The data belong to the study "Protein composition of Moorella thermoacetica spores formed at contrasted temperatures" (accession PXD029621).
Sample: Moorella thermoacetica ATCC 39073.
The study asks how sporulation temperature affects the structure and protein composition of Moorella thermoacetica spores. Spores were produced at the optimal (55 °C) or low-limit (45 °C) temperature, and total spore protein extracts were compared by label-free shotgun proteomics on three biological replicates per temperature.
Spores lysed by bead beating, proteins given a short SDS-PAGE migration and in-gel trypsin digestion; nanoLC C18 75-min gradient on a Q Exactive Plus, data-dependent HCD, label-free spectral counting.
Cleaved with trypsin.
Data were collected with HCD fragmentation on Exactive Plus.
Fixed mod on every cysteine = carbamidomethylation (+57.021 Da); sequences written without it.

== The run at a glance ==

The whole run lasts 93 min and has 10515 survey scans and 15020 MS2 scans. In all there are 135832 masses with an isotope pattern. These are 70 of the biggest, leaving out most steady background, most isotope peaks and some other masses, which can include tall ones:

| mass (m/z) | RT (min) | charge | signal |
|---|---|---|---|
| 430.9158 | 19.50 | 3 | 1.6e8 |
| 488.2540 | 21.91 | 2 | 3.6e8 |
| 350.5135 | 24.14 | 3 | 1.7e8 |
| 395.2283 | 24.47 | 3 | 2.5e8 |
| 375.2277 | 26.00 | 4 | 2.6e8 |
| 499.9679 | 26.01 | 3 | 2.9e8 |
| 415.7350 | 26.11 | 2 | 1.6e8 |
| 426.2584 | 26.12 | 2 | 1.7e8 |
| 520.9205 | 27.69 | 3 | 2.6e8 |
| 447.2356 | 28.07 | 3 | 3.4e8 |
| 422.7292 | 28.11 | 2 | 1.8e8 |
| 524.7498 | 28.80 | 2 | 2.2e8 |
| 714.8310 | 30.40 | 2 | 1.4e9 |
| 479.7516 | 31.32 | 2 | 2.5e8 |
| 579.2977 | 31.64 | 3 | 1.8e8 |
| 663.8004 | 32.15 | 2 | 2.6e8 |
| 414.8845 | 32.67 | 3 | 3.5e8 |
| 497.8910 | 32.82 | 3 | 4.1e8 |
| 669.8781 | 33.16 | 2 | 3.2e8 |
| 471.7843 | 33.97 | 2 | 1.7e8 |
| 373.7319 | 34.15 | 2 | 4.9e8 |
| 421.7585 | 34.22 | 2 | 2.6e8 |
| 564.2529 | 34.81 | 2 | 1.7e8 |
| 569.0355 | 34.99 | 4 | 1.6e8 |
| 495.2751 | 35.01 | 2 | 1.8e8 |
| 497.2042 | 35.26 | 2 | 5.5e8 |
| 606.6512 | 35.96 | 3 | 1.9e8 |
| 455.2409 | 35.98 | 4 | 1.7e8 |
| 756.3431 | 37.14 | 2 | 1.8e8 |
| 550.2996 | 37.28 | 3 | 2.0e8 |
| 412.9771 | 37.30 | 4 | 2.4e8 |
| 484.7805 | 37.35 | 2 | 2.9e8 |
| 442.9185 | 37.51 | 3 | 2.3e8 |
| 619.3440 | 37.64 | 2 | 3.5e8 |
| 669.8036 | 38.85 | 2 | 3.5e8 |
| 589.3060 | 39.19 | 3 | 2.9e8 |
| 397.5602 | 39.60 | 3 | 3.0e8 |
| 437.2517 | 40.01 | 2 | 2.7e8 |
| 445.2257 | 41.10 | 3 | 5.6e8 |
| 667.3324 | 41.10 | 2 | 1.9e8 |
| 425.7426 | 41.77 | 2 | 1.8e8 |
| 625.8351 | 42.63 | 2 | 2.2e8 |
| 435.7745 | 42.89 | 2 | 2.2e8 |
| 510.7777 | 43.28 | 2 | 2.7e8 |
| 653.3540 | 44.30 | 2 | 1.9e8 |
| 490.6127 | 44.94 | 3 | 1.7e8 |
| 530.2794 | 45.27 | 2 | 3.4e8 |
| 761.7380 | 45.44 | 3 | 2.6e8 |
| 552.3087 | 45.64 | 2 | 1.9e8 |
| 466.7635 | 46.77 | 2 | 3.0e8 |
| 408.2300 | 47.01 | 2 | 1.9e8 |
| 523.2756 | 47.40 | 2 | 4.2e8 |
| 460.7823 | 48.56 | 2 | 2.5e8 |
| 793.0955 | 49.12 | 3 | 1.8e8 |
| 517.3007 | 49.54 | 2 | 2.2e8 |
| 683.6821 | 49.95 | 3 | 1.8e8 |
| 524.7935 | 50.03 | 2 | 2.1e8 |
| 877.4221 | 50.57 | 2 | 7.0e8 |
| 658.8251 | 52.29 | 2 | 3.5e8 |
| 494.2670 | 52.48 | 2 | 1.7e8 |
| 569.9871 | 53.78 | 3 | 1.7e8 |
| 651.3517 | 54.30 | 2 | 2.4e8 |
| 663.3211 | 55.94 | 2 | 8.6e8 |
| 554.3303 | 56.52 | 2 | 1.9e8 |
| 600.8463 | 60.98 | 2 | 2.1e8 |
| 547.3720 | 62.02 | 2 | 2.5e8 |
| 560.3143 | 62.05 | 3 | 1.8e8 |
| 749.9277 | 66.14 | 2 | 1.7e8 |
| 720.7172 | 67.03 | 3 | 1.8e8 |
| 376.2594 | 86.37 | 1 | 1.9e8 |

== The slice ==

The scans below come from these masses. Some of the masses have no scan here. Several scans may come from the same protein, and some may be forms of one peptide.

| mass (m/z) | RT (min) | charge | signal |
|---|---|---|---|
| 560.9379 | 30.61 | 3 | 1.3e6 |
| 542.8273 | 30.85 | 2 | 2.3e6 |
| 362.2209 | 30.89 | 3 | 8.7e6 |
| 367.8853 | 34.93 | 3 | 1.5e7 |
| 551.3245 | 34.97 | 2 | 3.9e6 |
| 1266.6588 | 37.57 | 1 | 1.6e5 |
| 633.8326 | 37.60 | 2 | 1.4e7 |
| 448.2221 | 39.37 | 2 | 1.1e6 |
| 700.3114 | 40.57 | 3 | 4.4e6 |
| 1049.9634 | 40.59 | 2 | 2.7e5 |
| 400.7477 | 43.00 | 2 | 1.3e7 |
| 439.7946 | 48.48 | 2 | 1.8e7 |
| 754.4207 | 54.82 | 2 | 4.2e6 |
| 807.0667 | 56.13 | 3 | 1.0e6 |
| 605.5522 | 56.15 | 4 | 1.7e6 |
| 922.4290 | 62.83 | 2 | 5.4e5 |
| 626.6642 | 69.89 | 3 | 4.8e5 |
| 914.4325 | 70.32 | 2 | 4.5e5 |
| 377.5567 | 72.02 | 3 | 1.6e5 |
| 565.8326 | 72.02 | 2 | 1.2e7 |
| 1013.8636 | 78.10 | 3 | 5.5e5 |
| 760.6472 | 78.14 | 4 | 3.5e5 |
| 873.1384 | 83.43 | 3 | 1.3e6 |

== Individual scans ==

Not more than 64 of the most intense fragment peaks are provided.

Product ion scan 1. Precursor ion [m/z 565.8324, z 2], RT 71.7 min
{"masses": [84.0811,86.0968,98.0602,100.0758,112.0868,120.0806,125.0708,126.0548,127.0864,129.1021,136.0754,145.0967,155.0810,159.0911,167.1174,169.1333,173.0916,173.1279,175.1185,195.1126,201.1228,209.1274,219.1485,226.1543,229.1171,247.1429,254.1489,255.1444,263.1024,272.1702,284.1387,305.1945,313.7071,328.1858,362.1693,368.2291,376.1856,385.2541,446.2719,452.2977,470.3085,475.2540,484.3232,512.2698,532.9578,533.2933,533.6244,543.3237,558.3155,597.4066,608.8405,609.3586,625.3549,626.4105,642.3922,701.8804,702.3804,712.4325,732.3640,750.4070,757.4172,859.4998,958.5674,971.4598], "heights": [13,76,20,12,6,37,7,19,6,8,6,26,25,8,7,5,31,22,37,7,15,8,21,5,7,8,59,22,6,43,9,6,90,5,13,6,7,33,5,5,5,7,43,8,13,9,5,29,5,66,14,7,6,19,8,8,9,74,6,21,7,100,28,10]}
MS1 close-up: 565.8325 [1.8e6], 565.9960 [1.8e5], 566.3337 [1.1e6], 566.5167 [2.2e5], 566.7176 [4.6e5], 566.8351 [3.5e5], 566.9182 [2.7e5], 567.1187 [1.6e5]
Peak annotations:
y1 +R: 175.1185
y2 +P: 272.1702
y3 +L: 385.2541
y4 +V: 484.3232
y5 +L: 597.4066
y6 +D: 712.4325
y8 +VF: 958.5674
b2 +AT: 173.0916
y2-NH3: 255.1444
y3-NH3: 368.2291
b2-H2O: 155.0810
b3-H2O: 254.1489
a2: 145.0967
internal TV-CO: 173.1279
internal TV: 201.1228
internal VF-CO: 219.1485
internal DL: 229.1171
internal VF: 247.1429
internal FD: 263.1024
internal DLV: 328.1858
internal VFD: 362.1693
internal FDL: 376.1856
internal VFDL: 475.2540
imm L/I: 86.0968
imm R-NH3: 112.0868
imm F: 120.0806
Candidate: ATVFDLVLPR, confident
From: Molybdopterin molybdenumtransferase (Moth_0932, Q2RJZ0)

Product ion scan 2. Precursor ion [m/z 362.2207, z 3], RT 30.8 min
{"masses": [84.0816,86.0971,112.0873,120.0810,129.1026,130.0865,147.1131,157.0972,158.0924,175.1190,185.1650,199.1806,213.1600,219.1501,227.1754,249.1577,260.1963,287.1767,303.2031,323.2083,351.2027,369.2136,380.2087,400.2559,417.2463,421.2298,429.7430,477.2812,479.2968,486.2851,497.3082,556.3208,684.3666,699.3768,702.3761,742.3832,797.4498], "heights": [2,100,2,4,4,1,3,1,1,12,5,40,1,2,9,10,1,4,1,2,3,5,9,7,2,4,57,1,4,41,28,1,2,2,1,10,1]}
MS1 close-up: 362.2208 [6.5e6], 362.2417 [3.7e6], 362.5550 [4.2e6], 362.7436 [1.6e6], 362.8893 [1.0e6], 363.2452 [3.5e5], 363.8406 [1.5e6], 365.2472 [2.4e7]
Peak annotations:
y1 +R: 175.1190
y3 +LE: 417.2463
y4 2+ +R: 287.1767
y6 2+ +GE: 380.2087
y7 2+ +V: 429.7430
y8 2+ +L: 486.2851
b2 +IL: 227.1754
y1-NH3: 158.0924
y4-NH3: 556.3208
y6-NH3: 742.3832
y7-NH3 2+: 421.2298
y8-H2O 2+: 477.2812
a2: 199.1806
internal VG-CO: 129.1026
internal VG: 157.0972
internal LV-CO: 185.1650
internal LV: 213.1600
imm L/I: 86.0971
imm R-NH3: 112.0873
Candidate: ILVGERLER, confident
From: Molybdopterin molybdenumtransferase (Moth_0932, Q2RJZ0)

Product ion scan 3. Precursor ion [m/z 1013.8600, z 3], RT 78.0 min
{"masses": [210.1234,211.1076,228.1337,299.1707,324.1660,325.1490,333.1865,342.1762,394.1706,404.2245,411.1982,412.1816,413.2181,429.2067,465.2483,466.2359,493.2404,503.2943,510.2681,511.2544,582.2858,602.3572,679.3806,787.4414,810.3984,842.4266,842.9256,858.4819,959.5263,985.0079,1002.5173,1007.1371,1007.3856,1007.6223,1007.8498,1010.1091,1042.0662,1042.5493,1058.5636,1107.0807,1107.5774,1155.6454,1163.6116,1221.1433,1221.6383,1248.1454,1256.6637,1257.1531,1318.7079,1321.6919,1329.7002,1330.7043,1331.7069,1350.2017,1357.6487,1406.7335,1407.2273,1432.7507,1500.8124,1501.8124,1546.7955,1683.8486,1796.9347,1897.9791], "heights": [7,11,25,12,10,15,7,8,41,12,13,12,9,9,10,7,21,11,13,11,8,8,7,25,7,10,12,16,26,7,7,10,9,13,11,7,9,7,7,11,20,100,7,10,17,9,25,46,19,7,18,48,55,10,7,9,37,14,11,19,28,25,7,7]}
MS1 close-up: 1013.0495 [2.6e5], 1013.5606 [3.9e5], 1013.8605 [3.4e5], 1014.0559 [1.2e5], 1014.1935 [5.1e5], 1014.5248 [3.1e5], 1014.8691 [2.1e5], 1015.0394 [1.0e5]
Peak annotations:
y3 +GTR: 333.1865
y4 +A: 404.2245
y5 +V: 503.2943
y6 +V: 602.3572
y8 +GQ: 787.4414
y9 +A: 858.4819
y10 +T: 959.5263
y12 +PV: 1155.6454
y13 +Y: 1318.7079
y14 +N: 1432.7507
y15 +N: 1546.7955
y16 +H: 1683.8486
y16 2+: 842.4266
y17 +L: 1796.9347
y18 +T: 1897.9791
y19 2+ +A: 985.0079
y21 2+ +ML: 1107.0807
y22 2+ +I: 1163.6116
y23 2+ +D: 1221.1433
y24 2+ +A: 1256.6637
y27 2+ +NSV: 1406.7335
b2 +QV: 228.1337
b3 +N: 342.1762
b4 +S: 429.2067
y24-NH3 2+: 1248.1454
b2-H2O: 210.1234
b2-NH3: 211.1076
b3-H2O: 324.1660
b3-NH3: 325.1490
b4-H2O: 411.1982
b4-NH3: 412.1816
b5-H2O: 510.2681
b5-NH3: 511.2544
b6-NH3: 582.2858
b8-NH3: 810.3984
parent-H2O 3+: 1007.8498
y16 2+ M+1: 842.9256
y21 2+ M+1: 1107.5774
y23 2+ M+1: 1221.6383
Candidate: QVNSVADIMLATLHNNYPVTAGQVVAGTR, confident
From: Molybdopterin molybdenumtransferase (Moth_0932, Q2RJZ0)

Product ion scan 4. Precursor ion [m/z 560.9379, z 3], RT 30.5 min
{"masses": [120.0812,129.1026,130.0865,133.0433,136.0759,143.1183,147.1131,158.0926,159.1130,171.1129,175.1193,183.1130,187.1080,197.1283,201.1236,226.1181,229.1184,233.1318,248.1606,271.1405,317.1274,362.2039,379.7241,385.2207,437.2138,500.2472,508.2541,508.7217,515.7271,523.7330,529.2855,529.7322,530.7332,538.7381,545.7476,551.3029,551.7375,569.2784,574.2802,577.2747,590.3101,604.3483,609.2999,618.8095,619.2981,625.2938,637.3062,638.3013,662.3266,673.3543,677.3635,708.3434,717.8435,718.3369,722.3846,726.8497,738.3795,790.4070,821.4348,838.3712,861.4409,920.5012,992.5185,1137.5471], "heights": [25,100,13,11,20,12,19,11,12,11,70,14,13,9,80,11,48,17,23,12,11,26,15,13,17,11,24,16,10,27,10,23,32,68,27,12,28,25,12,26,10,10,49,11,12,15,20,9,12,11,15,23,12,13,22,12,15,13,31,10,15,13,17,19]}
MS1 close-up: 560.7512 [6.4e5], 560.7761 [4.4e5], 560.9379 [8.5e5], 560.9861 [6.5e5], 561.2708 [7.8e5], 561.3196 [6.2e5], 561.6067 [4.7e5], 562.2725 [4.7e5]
Peak annotations:
y1 +K: 147.1131
y2 +T: 248.1606
y3 +H: 385.2207
y4 +D: 500.2472
y5 +H: 637.3062
y6 +A: 708.3434
y7 +L: 821.4348
y8 +V: 920.5012
y10 +GC: 1137.5471
y10 2+: 569.2784
y11 2+ +V: 618.8095
y12 2+ +S: 662.3266
y13 2+ +E: 726.8497
b2 +VE: 229.1184
y1-H2O: 129.1026
y1-NH3: 130.0865
y5-H2O: 619.2981
y13-H2O 2+: 717.8435
y13-NH3 2+: 718.3369
a2: 201.1236
internal VGC: 317.1274
internal LAHD: 437.2138
imm C(cam): 133.0433
Candidate: VEESVGCVLAHDHTK, confident
From: Molybdopterin molybdenumtransferase (Moth_0932, Q2RJZ0)

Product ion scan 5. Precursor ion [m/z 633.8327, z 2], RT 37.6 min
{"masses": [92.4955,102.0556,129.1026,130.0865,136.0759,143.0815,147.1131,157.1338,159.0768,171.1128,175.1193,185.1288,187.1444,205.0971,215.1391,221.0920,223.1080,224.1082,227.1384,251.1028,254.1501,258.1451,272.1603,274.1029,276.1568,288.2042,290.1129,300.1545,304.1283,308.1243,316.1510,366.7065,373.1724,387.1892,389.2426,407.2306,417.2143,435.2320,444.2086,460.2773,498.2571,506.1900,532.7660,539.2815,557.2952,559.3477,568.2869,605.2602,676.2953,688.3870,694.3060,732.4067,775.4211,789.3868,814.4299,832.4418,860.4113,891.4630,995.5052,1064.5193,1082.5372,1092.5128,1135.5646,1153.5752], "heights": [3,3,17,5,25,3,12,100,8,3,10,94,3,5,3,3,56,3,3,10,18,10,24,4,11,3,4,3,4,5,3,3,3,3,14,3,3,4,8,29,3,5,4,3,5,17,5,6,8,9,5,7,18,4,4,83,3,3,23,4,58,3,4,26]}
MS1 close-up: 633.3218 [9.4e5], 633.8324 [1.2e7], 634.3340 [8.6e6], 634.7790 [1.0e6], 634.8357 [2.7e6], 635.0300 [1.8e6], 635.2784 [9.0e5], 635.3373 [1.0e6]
Peak annotations:
y1 +K: 147.1131
y2 +E: 276.1568
y3 +L: 389.2426
y4 +A: 460.2773
y5 +V: 559.3477
y6 +E: 688.3870
y7 +S: 775.4211
y8 +G: 832.4418
y9 +Y: 995.5052
y9 2+: 498.2571
y10 +S: 1082.5372
y11 +A: 1153.5752
b2 +IA: 185.1288
b3 +S: 272.1603
y1-H2O: 129.1026
y1-NH3: 130.0865
y2-H2O: 258.1451
y8-H2O: 814.4299
y10-H2O: 1064.5193
y10-H2O 2+: 532.7660
y11-H2O: 1135.5646
y11-H2O 2+: 568.2869
b3-H2O: 254.1501
b4-H2O: 417.2143
b8-H2O: 789.3868
b9-H2O: 860.4113
a2: 157.1338
internal AS: 159.0768
internal VA: 171.1128
internal YG: 221.0920
internal SY-CO: 223.1080
internal SY: 251.1028
internal GSE: 274.1029
internal SYG-H2O: 290.1129
internal EVA: 300.1545
internal SYG: 308.1243
internal SEV: 316.1510
internal GSEV: 373.1724
internal SEVA: 387.1892
imm E: 102.0556
imm Y: 136.0759
Candidate: IASYGSEVALEK, confident
From: Molybdopterin molybdenumtransferase (Moth_0932, Q2RJZ0)

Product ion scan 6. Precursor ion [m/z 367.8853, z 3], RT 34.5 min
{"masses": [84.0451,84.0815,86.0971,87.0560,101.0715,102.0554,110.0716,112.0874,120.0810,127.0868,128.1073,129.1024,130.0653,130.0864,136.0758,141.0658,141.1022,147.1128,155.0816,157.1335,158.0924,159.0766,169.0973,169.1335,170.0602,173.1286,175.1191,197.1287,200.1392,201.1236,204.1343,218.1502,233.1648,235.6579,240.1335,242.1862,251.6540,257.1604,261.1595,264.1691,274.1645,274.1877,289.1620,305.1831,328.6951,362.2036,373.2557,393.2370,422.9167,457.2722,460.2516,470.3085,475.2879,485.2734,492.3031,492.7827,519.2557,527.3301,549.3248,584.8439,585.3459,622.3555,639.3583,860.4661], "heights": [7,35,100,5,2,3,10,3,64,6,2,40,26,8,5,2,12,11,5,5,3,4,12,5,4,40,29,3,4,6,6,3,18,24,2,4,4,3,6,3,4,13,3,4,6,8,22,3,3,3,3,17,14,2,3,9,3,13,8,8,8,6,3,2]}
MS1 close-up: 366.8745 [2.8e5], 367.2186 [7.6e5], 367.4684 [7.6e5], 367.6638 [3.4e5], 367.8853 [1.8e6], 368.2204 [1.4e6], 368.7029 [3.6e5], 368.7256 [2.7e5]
Peak annotations:
y1 +R: 175.1191
y2 +V: 274.1877
y3 +V: 373.2557
y4 +P: 470.3085
y4 2+: 235.6579
y5 +G: 527.3301
y5 2+: 264.1691
y8 +DAF: 860.4661
b2 +IK: 242.1862
y1-NH3: 158.0924
y2-NH3: 257.1604
internal GP-CO: 127.0868
internal GP: 155.0816
internal PV-CO: 169.1335
internal PV: 197.1287
imm K-NH3: 84.0815
imm L/I: 86.0971
imm R-NH3: 112.0874
imm F: 120.0810
Candidate: IKDAFGPVVR, confident
From: Molybdopterin molybdenumtransferase (Moth_0932, Q2RJZ0)
Likely interfering peptide: LFIGTGK, 2+, precursor 368.22. Ions: y1 147.1128, y2 204.1343, b2 261.1595, y3 305.1831, y4 362.2036, y5 475.2879, y6 622.3555

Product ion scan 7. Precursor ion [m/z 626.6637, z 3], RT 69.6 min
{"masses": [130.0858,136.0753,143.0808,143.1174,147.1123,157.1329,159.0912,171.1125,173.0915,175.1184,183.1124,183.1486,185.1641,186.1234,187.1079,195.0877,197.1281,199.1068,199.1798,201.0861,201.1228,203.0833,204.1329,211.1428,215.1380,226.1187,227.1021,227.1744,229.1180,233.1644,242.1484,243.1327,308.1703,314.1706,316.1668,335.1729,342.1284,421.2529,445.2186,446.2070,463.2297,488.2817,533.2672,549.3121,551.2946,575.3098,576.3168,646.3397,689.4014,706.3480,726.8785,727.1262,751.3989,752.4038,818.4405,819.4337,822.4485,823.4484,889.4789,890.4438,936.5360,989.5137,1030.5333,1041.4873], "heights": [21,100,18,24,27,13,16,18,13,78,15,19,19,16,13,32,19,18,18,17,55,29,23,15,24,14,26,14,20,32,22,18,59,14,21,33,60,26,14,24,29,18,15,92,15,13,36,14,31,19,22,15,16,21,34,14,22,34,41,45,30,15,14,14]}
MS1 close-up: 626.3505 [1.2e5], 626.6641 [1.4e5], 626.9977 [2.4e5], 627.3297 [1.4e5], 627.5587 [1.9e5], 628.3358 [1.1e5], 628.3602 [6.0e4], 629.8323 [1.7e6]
Peak annotations:
y1 +K: 147.1123
y2 +G: 204.1329
y3 +M: 335.1729
y4 +Q: 463.2297
y5 +L: 576.3168
y6 +L: 689.4014
y7 +E: 818.4405
y8 +A: 889.4789
b2 +GH: 195.0877
b3 +I: 308.1703
b4 +I: 421.2529
b5 +Q: 549.3121
b8 +PED: 890.4438
b9 +V: 989.5137
y1-NH3: 130.0858
y2-H2O: 186.1234
y2-NH3: 187.1079
y4-H2O: 445.2186
y4-NH3: 446.2070
internal AEL: 314.1706
internal PED: 342.1284
Candidate: GHIIQPEDVAELLQMGK, leaning; GHIIQPEDVAELIQMGK, doubtful
I/L variants: identical fragment masses.
From: Molybdopterin molybdenumtransferase (Moth_0932, Q2RJZ0)

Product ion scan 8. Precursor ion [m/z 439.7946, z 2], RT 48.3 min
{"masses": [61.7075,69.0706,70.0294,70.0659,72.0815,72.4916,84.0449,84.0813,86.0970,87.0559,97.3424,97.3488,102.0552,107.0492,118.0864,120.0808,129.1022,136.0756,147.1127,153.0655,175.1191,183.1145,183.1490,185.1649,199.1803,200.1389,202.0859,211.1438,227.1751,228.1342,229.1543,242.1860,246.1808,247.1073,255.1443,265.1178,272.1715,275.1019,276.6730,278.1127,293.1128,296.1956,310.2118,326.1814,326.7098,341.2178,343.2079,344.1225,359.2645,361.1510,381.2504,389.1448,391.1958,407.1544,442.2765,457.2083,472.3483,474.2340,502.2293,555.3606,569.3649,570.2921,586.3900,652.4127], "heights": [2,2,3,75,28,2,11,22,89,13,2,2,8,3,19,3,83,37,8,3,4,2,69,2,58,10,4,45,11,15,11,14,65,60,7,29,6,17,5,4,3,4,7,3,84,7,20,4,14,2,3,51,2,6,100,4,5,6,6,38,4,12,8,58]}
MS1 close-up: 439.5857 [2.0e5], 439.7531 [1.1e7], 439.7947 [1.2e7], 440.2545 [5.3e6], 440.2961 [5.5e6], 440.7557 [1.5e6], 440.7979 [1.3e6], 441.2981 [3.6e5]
Peak annotations:
y1 +R: 175.1191
y2 +P: 272.1715
y3 +A: 343.2079
y4 +V: 442.2765
y5 +L: 555.3606
y6 +P: 652.4127
y6 2+: 326.7098
b2 +LI: 227.1751
y2-NH3: 255.1443
y3-NH3: 326.1814
a2: 199.1803
internal IP-CO: 183.1490
internal IP: 211.1438
internal PLV: 310.2118
internal PLVA: 381.2504
imm P: 70.0659
imm V: 72.0815
imm L/I: 86.0970
Candidate: LIPLVAPR, confident
From: Molybdopterin molybdenumtransferase (Moth_0932, Q2RJZ0)
Likely interfering peptide: EYNLIKV, 2+, precursor 439.75. Ions: y1 118.0864, y2 246.1808, b2 293.1128, y3 359.2645, b3 407.1544, y4 472.3483, y5 586.3900

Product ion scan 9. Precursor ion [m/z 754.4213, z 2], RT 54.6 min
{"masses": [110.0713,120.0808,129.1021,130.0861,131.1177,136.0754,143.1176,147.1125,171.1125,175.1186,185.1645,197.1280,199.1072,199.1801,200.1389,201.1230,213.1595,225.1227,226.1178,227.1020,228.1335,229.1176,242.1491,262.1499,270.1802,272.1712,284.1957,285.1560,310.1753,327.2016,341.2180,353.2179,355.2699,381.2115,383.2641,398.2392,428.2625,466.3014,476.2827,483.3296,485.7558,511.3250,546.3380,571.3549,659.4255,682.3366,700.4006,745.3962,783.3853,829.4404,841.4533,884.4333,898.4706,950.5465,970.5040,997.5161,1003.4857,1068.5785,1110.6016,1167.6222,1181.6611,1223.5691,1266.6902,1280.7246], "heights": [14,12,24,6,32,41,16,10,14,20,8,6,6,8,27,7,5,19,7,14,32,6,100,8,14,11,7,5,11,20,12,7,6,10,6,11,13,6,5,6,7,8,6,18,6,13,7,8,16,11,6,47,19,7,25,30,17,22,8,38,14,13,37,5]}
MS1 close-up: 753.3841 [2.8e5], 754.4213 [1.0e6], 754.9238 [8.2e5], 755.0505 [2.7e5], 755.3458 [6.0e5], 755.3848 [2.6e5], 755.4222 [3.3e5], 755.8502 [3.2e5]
Peak annotations:
y1 +K: 147.1125
y2 +Y: 310.1753
y6: 682.3366
y7 +T: 783.3853
y8 +T: 884.4333
y9 +I: 997.5161
y10 +L: 1110.6016
y11 +G: 1167.6222
y12 +V: 1266.6902
b2 +LQ: 242.1491
b3 +V: 341.2180
b4 +G: 398.2392
b5 +L: 511.3250
y1-H2O: 129.1021
y1-NH3: 130.0861
b2-NH3: 225.1227
b4-NH3: 381.2115
a5: 483.3296
internal GL-CO: 143.1176
internal GL: 171.1125
internal QV-CO: 200.1389
internal EV-CO: 201.1230
internal QV: 228.1335
internal EV: 229.1176
internal VGL: 270.1802
internal GLI: 284.1957
internal QVG: 285.1560
internal VGLI: 383.2641
imm Y: 136.0754
Candidate: LQVGLITTGSEVYK, confident
From: Molybdopterin molybdenumtransferase (Moth_0932, Q2RJZ0)

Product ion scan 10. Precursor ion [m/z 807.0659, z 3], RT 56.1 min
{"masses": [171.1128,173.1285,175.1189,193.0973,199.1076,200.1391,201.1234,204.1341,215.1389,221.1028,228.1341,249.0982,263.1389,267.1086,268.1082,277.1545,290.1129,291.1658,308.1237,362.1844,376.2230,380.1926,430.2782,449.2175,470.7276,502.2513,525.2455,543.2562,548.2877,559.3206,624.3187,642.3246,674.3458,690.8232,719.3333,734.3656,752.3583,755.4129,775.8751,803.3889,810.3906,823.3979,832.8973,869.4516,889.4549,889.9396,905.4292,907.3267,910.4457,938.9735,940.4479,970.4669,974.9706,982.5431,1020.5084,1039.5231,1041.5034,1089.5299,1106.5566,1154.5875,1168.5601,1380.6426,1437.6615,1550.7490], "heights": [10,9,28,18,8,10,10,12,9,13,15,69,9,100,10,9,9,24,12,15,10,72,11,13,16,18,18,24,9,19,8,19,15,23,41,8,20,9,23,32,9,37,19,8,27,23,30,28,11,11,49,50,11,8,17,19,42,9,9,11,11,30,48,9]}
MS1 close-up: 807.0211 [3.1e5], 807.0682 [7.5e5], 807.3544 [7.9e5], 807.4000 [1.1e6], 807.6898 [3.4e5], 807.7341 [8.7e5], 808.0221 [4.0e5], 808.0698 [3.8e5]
Peak annotations:
y1 +R: 175.1189
y4 +AAL: 430.2782
y5 +E: 559.3206
y6 +D: 674.3458
y7 +E: 803.3889
y8 +H: 940.4479
y8 2+: 470.7276
y9 +V: 1039.5231
y10 +E: 1168.5601
y12 +PD: 1380.6426
y12 2+: 690.8232
y13 +G: 1437.6615
y13 2+: 719.3333
y14 +L: 1550.7490
y14 2+: 775.8751
y15 2+ +N: 832.8973
y17 2+ +VL: 938.9735
y18 2+ +Y: 1020.5084
b2 +EH: 267.1086
b3 +I: 380.1926
b4 +Y: 543.2562
b5 +V: 642.3246
b6 +L: 755.4129
b7 +N: 869.4516
b8 +L: 982.5431
b2-H2O: 249.0982
b3-H2O: 362.1844
b4-H2O: 525.2455
b5-H2O: 624.3187
internal LG: 171.1128
internal LN-CO: 200.1391
internal LN: 228.1341
internal YV: 263.1389
internal IY: 277.1545
internal IYV: 376.2230
Candidate: EHIYVLNLGPDEVHEDEAALR, confident
From: Molybdopterin molybdenumtransferase (Moth_0932, Q2RJZ0)

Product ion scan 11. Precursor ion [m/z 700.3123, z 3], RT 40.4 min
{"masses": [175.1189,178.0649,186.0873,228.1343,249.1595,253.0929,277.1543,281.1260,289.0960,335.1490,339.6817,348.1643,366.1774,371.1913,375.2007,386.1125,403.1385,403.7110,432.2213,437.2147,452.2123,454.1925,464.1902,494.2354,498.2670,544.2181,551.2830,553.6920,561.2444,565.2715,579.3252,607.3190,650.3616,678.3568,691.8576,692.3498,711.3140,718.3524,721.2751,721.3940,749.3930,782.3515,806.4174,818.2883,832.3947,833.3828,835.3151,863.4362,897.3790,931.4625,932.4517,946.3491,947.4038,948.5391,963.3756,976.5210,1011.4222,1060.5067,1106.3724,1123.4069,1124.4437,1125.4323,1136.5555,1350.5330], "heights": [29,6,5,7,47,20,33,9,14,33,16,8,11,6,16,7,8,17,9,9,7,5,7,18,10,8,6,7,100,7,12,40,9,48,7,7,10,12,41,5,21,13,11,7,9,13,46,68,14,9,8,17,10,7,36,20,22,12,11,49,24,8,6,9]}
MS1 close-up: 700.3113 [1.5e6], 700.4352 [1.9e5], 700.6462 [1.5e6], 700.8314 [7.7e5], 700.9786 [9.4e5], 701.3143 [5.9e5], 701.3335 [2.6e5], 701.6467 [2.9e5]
Peak annotations:
y1 +R: 175.1189
y2 +C: 335.1490
y3 +E: 464.1902
y4 +P: 561.2444
y4 2+: 281.1260
y5 +C: 721.2751
y6 +N: 835.3151
y7 +Q: 963.3756
y8 +C: 1123.4069
y11 +GGL: 1350.5330
b2 +HD: 253.0929
b3 +I: 366.1774
b4 +A: 437.2147
b5 +G: 494.2354
b6 +L: 607.3190
b7 +A: 678.3568
b7 2+: 339.6817
b8 +A: 749.3930
b8 2+: 375.2007
b9 +G: 806.4174
b9 2+: 403.7110
b10 +G: 863.4362
b10 2+: 432.2213
b11 +L: 976.5210
b12 +C: 1136.5555
y4-NH3: 544.2181
y6-NH3: 818.2883
y7-NH3: 946.3491
y8-NH3: 1106.3724
y8-NH3 2+: 553.6920
b3-H2O: 348.1643
a6: 579.3252
a7: 650.3616
a8: 721.3940
internal AGG: 186.0873
internal GGL: 228.1343
internal CQ: 289.0960
internal CQN: 403.1385
Candidate: HDIAGLAAGGLCQNCPECR, confident
From: Molybdopterin molybdenumtransferase (Moth_0932, Q2RJZ0)
Likely interfering peptide: YLLNDACVM[Oxidation]TGK, 2+, precursor 700.83. Ions: b2 277.1543, y5 551.2830, y6 711.3140, y7 782.3515, y8 897.3790, y9 1011.4222

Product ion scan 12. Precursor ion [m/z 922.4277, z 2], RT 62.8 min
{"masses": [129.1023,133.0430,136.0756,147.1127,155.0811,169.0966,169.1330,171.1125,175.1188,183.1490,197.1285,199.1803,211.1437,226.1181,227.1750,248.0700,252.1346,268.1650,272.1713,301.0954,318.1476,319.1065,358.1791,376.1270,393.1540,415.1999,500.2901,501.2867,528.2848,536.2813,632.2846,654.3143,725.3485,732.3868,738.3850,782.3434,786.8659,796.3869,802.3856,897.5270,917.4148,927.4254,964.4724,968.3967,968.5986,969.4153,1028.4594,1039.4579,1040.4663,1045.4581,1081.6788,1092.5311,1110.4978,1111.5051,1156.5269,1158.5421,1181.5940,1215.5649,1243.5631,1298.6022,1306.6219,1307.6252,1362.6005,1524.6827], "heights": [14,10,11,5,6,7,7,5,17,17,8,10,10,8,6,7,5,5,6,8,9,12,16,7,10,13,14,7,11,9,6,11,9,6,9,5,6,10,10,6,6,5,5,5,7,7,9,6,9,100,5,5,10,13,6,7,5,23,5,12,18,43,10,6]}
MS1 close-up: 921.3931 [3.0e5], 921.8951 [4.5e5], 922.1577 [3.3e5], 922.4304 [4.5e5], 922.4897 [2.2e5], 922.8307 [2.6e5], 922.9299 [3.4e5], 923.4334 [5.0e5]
Peak annotations:
y1 +R: 175.1188
y4 +MYY: 632.2846
y8: 1045.4581
y9 +L: 1158.5421
y10 +G: 1215.5649
y11 +M[Oxidation]: 1362.6005
y13 2+ +PI: 786.8659
y11-CH4SO: 1298.6022
internal GLP: 268.1650
internal IM[Oxidation]G: 318.1476
internal PIM[Oxidation]: 358.1791
internal PIM[Oxidation]G: 415.1999
internal PIM[Oxidation]GL: 528.2848
imm C(cam): 133.0430
imm Y: 136.0756
Candidate: GDVPIM[Oxidation]GLPGCVMYYR, fairly confident
From: Molybdopterin molybdenumtransferase (Moth_0932, Q2RJZ0)

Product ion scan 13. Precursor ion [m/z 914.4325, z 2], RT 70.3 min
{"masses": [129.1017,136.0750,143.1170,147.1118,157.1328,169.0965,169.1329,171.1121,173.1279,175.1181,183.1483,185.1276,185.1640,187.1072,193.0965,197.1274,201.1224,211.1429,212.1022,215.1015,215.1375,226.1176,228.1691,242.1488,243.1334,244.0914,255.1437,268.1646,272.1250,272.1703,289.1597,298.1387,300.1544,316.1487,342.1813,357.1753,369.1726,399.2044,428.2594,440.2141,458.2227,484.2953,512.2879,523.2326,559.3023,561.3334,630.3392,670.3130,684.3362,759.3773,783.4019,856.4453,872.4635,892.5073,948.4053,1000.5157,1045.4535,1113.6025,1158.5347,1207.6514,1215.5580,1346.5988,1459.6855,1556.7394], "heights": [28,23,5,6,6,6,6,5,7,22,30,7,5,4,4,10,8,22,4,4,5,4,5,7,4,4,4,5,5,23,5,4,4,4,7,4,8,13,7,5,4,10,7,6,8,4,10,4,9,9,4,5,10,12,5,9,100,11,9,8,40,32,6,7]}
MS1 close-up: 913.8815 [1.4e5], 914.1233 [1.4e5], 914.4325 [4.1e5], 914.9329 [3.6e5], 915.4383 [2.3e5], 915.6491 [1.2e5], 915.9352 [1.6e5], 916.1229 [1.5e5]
Relative to scan 12, the neutral mass is about 15.99 Da lighter. Recurring here: that scan's y1, y8, y9 and y10. Moved by the same mass: scan 12's y11 to 1346.5988.
Peak annotations:
y1 +R: 175.1181
y7: 948.4053
y8 +P: 1045.4535
y8 2+: 523.2326
y9 +L: 1158.5347
y10 +G: 1215.5580
y11 +M: 1346.5988
y12 +I: 1459.6855
y13 +P: 1556.7394
b3 +GDV: 272.1250
b4 +P: 369.1726
b7 +IMG: 670.3130
b8 +L: 783.4019
internal GL-CO: 143.1170
internal VP-CO: 169.1329
internal GL: 171.1121
internal PI-CO: 183.1483
internal DV-CO: 187.1072
internal VP: 197.1274
internal PI: 211.1429
internal DV: 215.1015
internal GLP: 268.1646
internal PIM: 342.1813
internal PIMG: 399.2044
internal PIMGL: 512.2879
imm Y: 136.0750
Candidate: GDVPIMGLPGCVMYYR, confident
From: Molybdopterin molybdenumtransferase (Moth_0932, Q2RJZ0)

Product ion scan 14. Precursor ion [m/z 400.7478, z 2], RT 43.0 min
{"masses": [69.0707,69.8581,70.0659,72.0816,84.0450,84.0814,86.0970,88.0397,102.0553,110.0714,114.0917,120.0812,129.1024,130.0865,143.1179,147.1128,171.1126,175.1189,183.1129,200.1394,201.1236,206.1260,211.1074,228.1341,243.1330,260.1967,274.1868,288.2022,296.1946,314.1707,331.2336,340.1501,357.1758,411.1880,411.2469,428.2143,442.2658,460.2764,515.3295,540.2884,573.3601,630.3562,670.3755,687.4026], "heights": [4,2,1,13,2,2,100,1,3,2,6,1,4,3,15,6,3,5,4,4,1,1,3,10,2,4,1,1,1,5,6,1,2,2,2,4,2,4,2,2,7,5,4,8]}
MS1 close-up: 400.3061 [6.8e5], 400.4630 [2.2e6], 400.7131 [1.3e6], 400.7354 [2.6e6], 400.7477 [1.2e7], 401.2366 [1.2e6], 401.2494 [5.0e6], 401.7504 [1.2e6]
Peak annotations:
y1 +K: 147.1128
y2 +L: 260.1967
y3 +A: 331.2336
y4 +E: 460.2764
y5 +L: 573.3601
y6 +N: 687.4026
b2 +IN: 228.1341
y1-H2O: 129.1024
y1-NH3: 130.0865
y4-H2O: 442.2658
y6-NH3: 670.3755
b2-NH3: 211.1074
a2: 200.1394
internal LE: 243.1330
internal LEA: 314.1707
internal NLE: 357.1758
internal NLEA: 428.2143
imm E-H2O: 84.0450
imm K-NH3: 84.0814
imm L/I: 86.0970
imm E: 102.0553
Candidate: INLEALK, confident
From: Molybdopterin molybdenumtransferase (Moth_0932, Q2RJZ0)

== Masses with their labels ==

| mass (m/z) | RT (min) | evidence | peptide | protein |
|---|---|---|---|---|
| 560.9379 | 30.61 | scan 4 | VEESVGCVLAHDHTK | Molybdopterin molybdenumtransferase (Q2RJZ0) |
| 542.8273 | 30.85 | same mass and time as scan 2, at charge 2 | ILVGERLER | Molybdopterin molybdenumtransferase (Q2RJZ0) |
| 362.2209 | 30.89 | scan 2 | ILVGERLER | Molybdopterin molybdenumtransferase (Q2RJZ0) |
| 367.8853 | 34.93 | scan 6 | IKDAFGPVVR | Molybdopterin molybdenumtransferase (Q2RJZ0) |
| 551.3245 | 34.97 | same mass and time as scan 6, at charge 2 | IKDAFGPVVR | Molybdopterin molybdenumtransferase (Q2RJZ0) |
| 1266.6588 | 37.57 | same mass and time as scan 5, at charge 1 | IASYGSEVALEK | Molybdopterin molybdenumtransferase (Q2RJZ0) |
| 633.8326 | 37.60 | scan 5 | IASYGSEVALEK | Molybdopterin molybdenumtransferase (Q2RJZ0) |
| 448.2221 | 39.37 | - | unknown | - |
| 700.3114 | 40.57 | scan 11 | HDIAGLAAGGLCQNCPECR | Molybdopterin molybdenumtransferase (Q2RJZ0) |
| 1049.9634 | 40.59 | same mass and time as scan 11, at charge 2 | HDIAGLAAGGLCQNCPECR | Molybdopterin molybdenumtransferase (Q2RJZ0) |
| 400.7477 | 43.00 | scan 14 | INLEALK | Molybdopterin molybdenumtransferase (Q2RJZ0) |
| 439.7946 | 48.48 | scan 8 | LIPLVAPR | Molybdopterin molybdenumtransferase (Q2RJZ0) |
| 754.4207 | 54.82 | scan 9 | LQVGLITTGSEVYK | Molybdopterin molybdenumtransferase (Q2RJZ0) |
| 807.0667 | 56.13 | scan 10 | EHIYVLNLGPDEVHEDEAALR | Molybdopterin molybdenumtransferase (Q2RJZ0) |
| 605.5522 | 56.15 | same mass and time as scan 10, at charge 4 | EHIYVLNLGPDEVHEDEAALR | Molybdopterin molybdenumtransferase (Q2RJZ0) |
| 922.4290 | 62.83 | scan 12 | GDVPIM[Oxidation]GLPGCVMYYR | Molybdopterin molybdenumtransferase (Q2RJZ0) |
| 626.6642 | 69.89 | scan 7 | GHIIQPEDVAELLQMGK (I or L uncertain) | Molybdopterin molybdenumtransferase (Q2RJZ0) |
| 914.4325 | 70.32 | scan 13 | GDVPIMGLPGCVMYYR | Molybdopterin molybdenumtransferase (Q2RJZ0) |
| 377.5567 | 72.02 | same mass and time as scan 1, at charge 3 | ATVFDLVLPR | Molybdopterin molybdenumtransferase (Q2RJZ0) |
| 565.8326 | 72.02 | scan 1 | ATVFDLVLPR | Molybdopterin molybdenumtransferase (Q2RJZ0) |
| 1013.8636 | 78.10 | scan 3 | QVNSVADIMLATLHNNYPVTAGQVVAGTR | Molybdopterin molybdenumtransferase (Q2RJZ0) |
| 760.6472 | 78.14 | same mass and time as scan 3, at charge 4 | QVNSVADIMLATLHNNYPVTAGQVVAGTR | Molybdopterin molybdenumtransferase (Q2RJZ0) |
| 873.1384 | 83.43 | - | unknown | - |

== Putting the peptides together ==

- Scans 1, 2, 3, 4, 5, 6, 7, 8, 9, 10, 11, 12, 13 and 14: 13 peptides of Molybdopterin molybdenumtransferase (Moth_0932, Q2RJZ0). These scans cover residues 7-21, 35-72, 107-150, 175-188, 191-200, 203-214 and 282-335 of its 344 residues.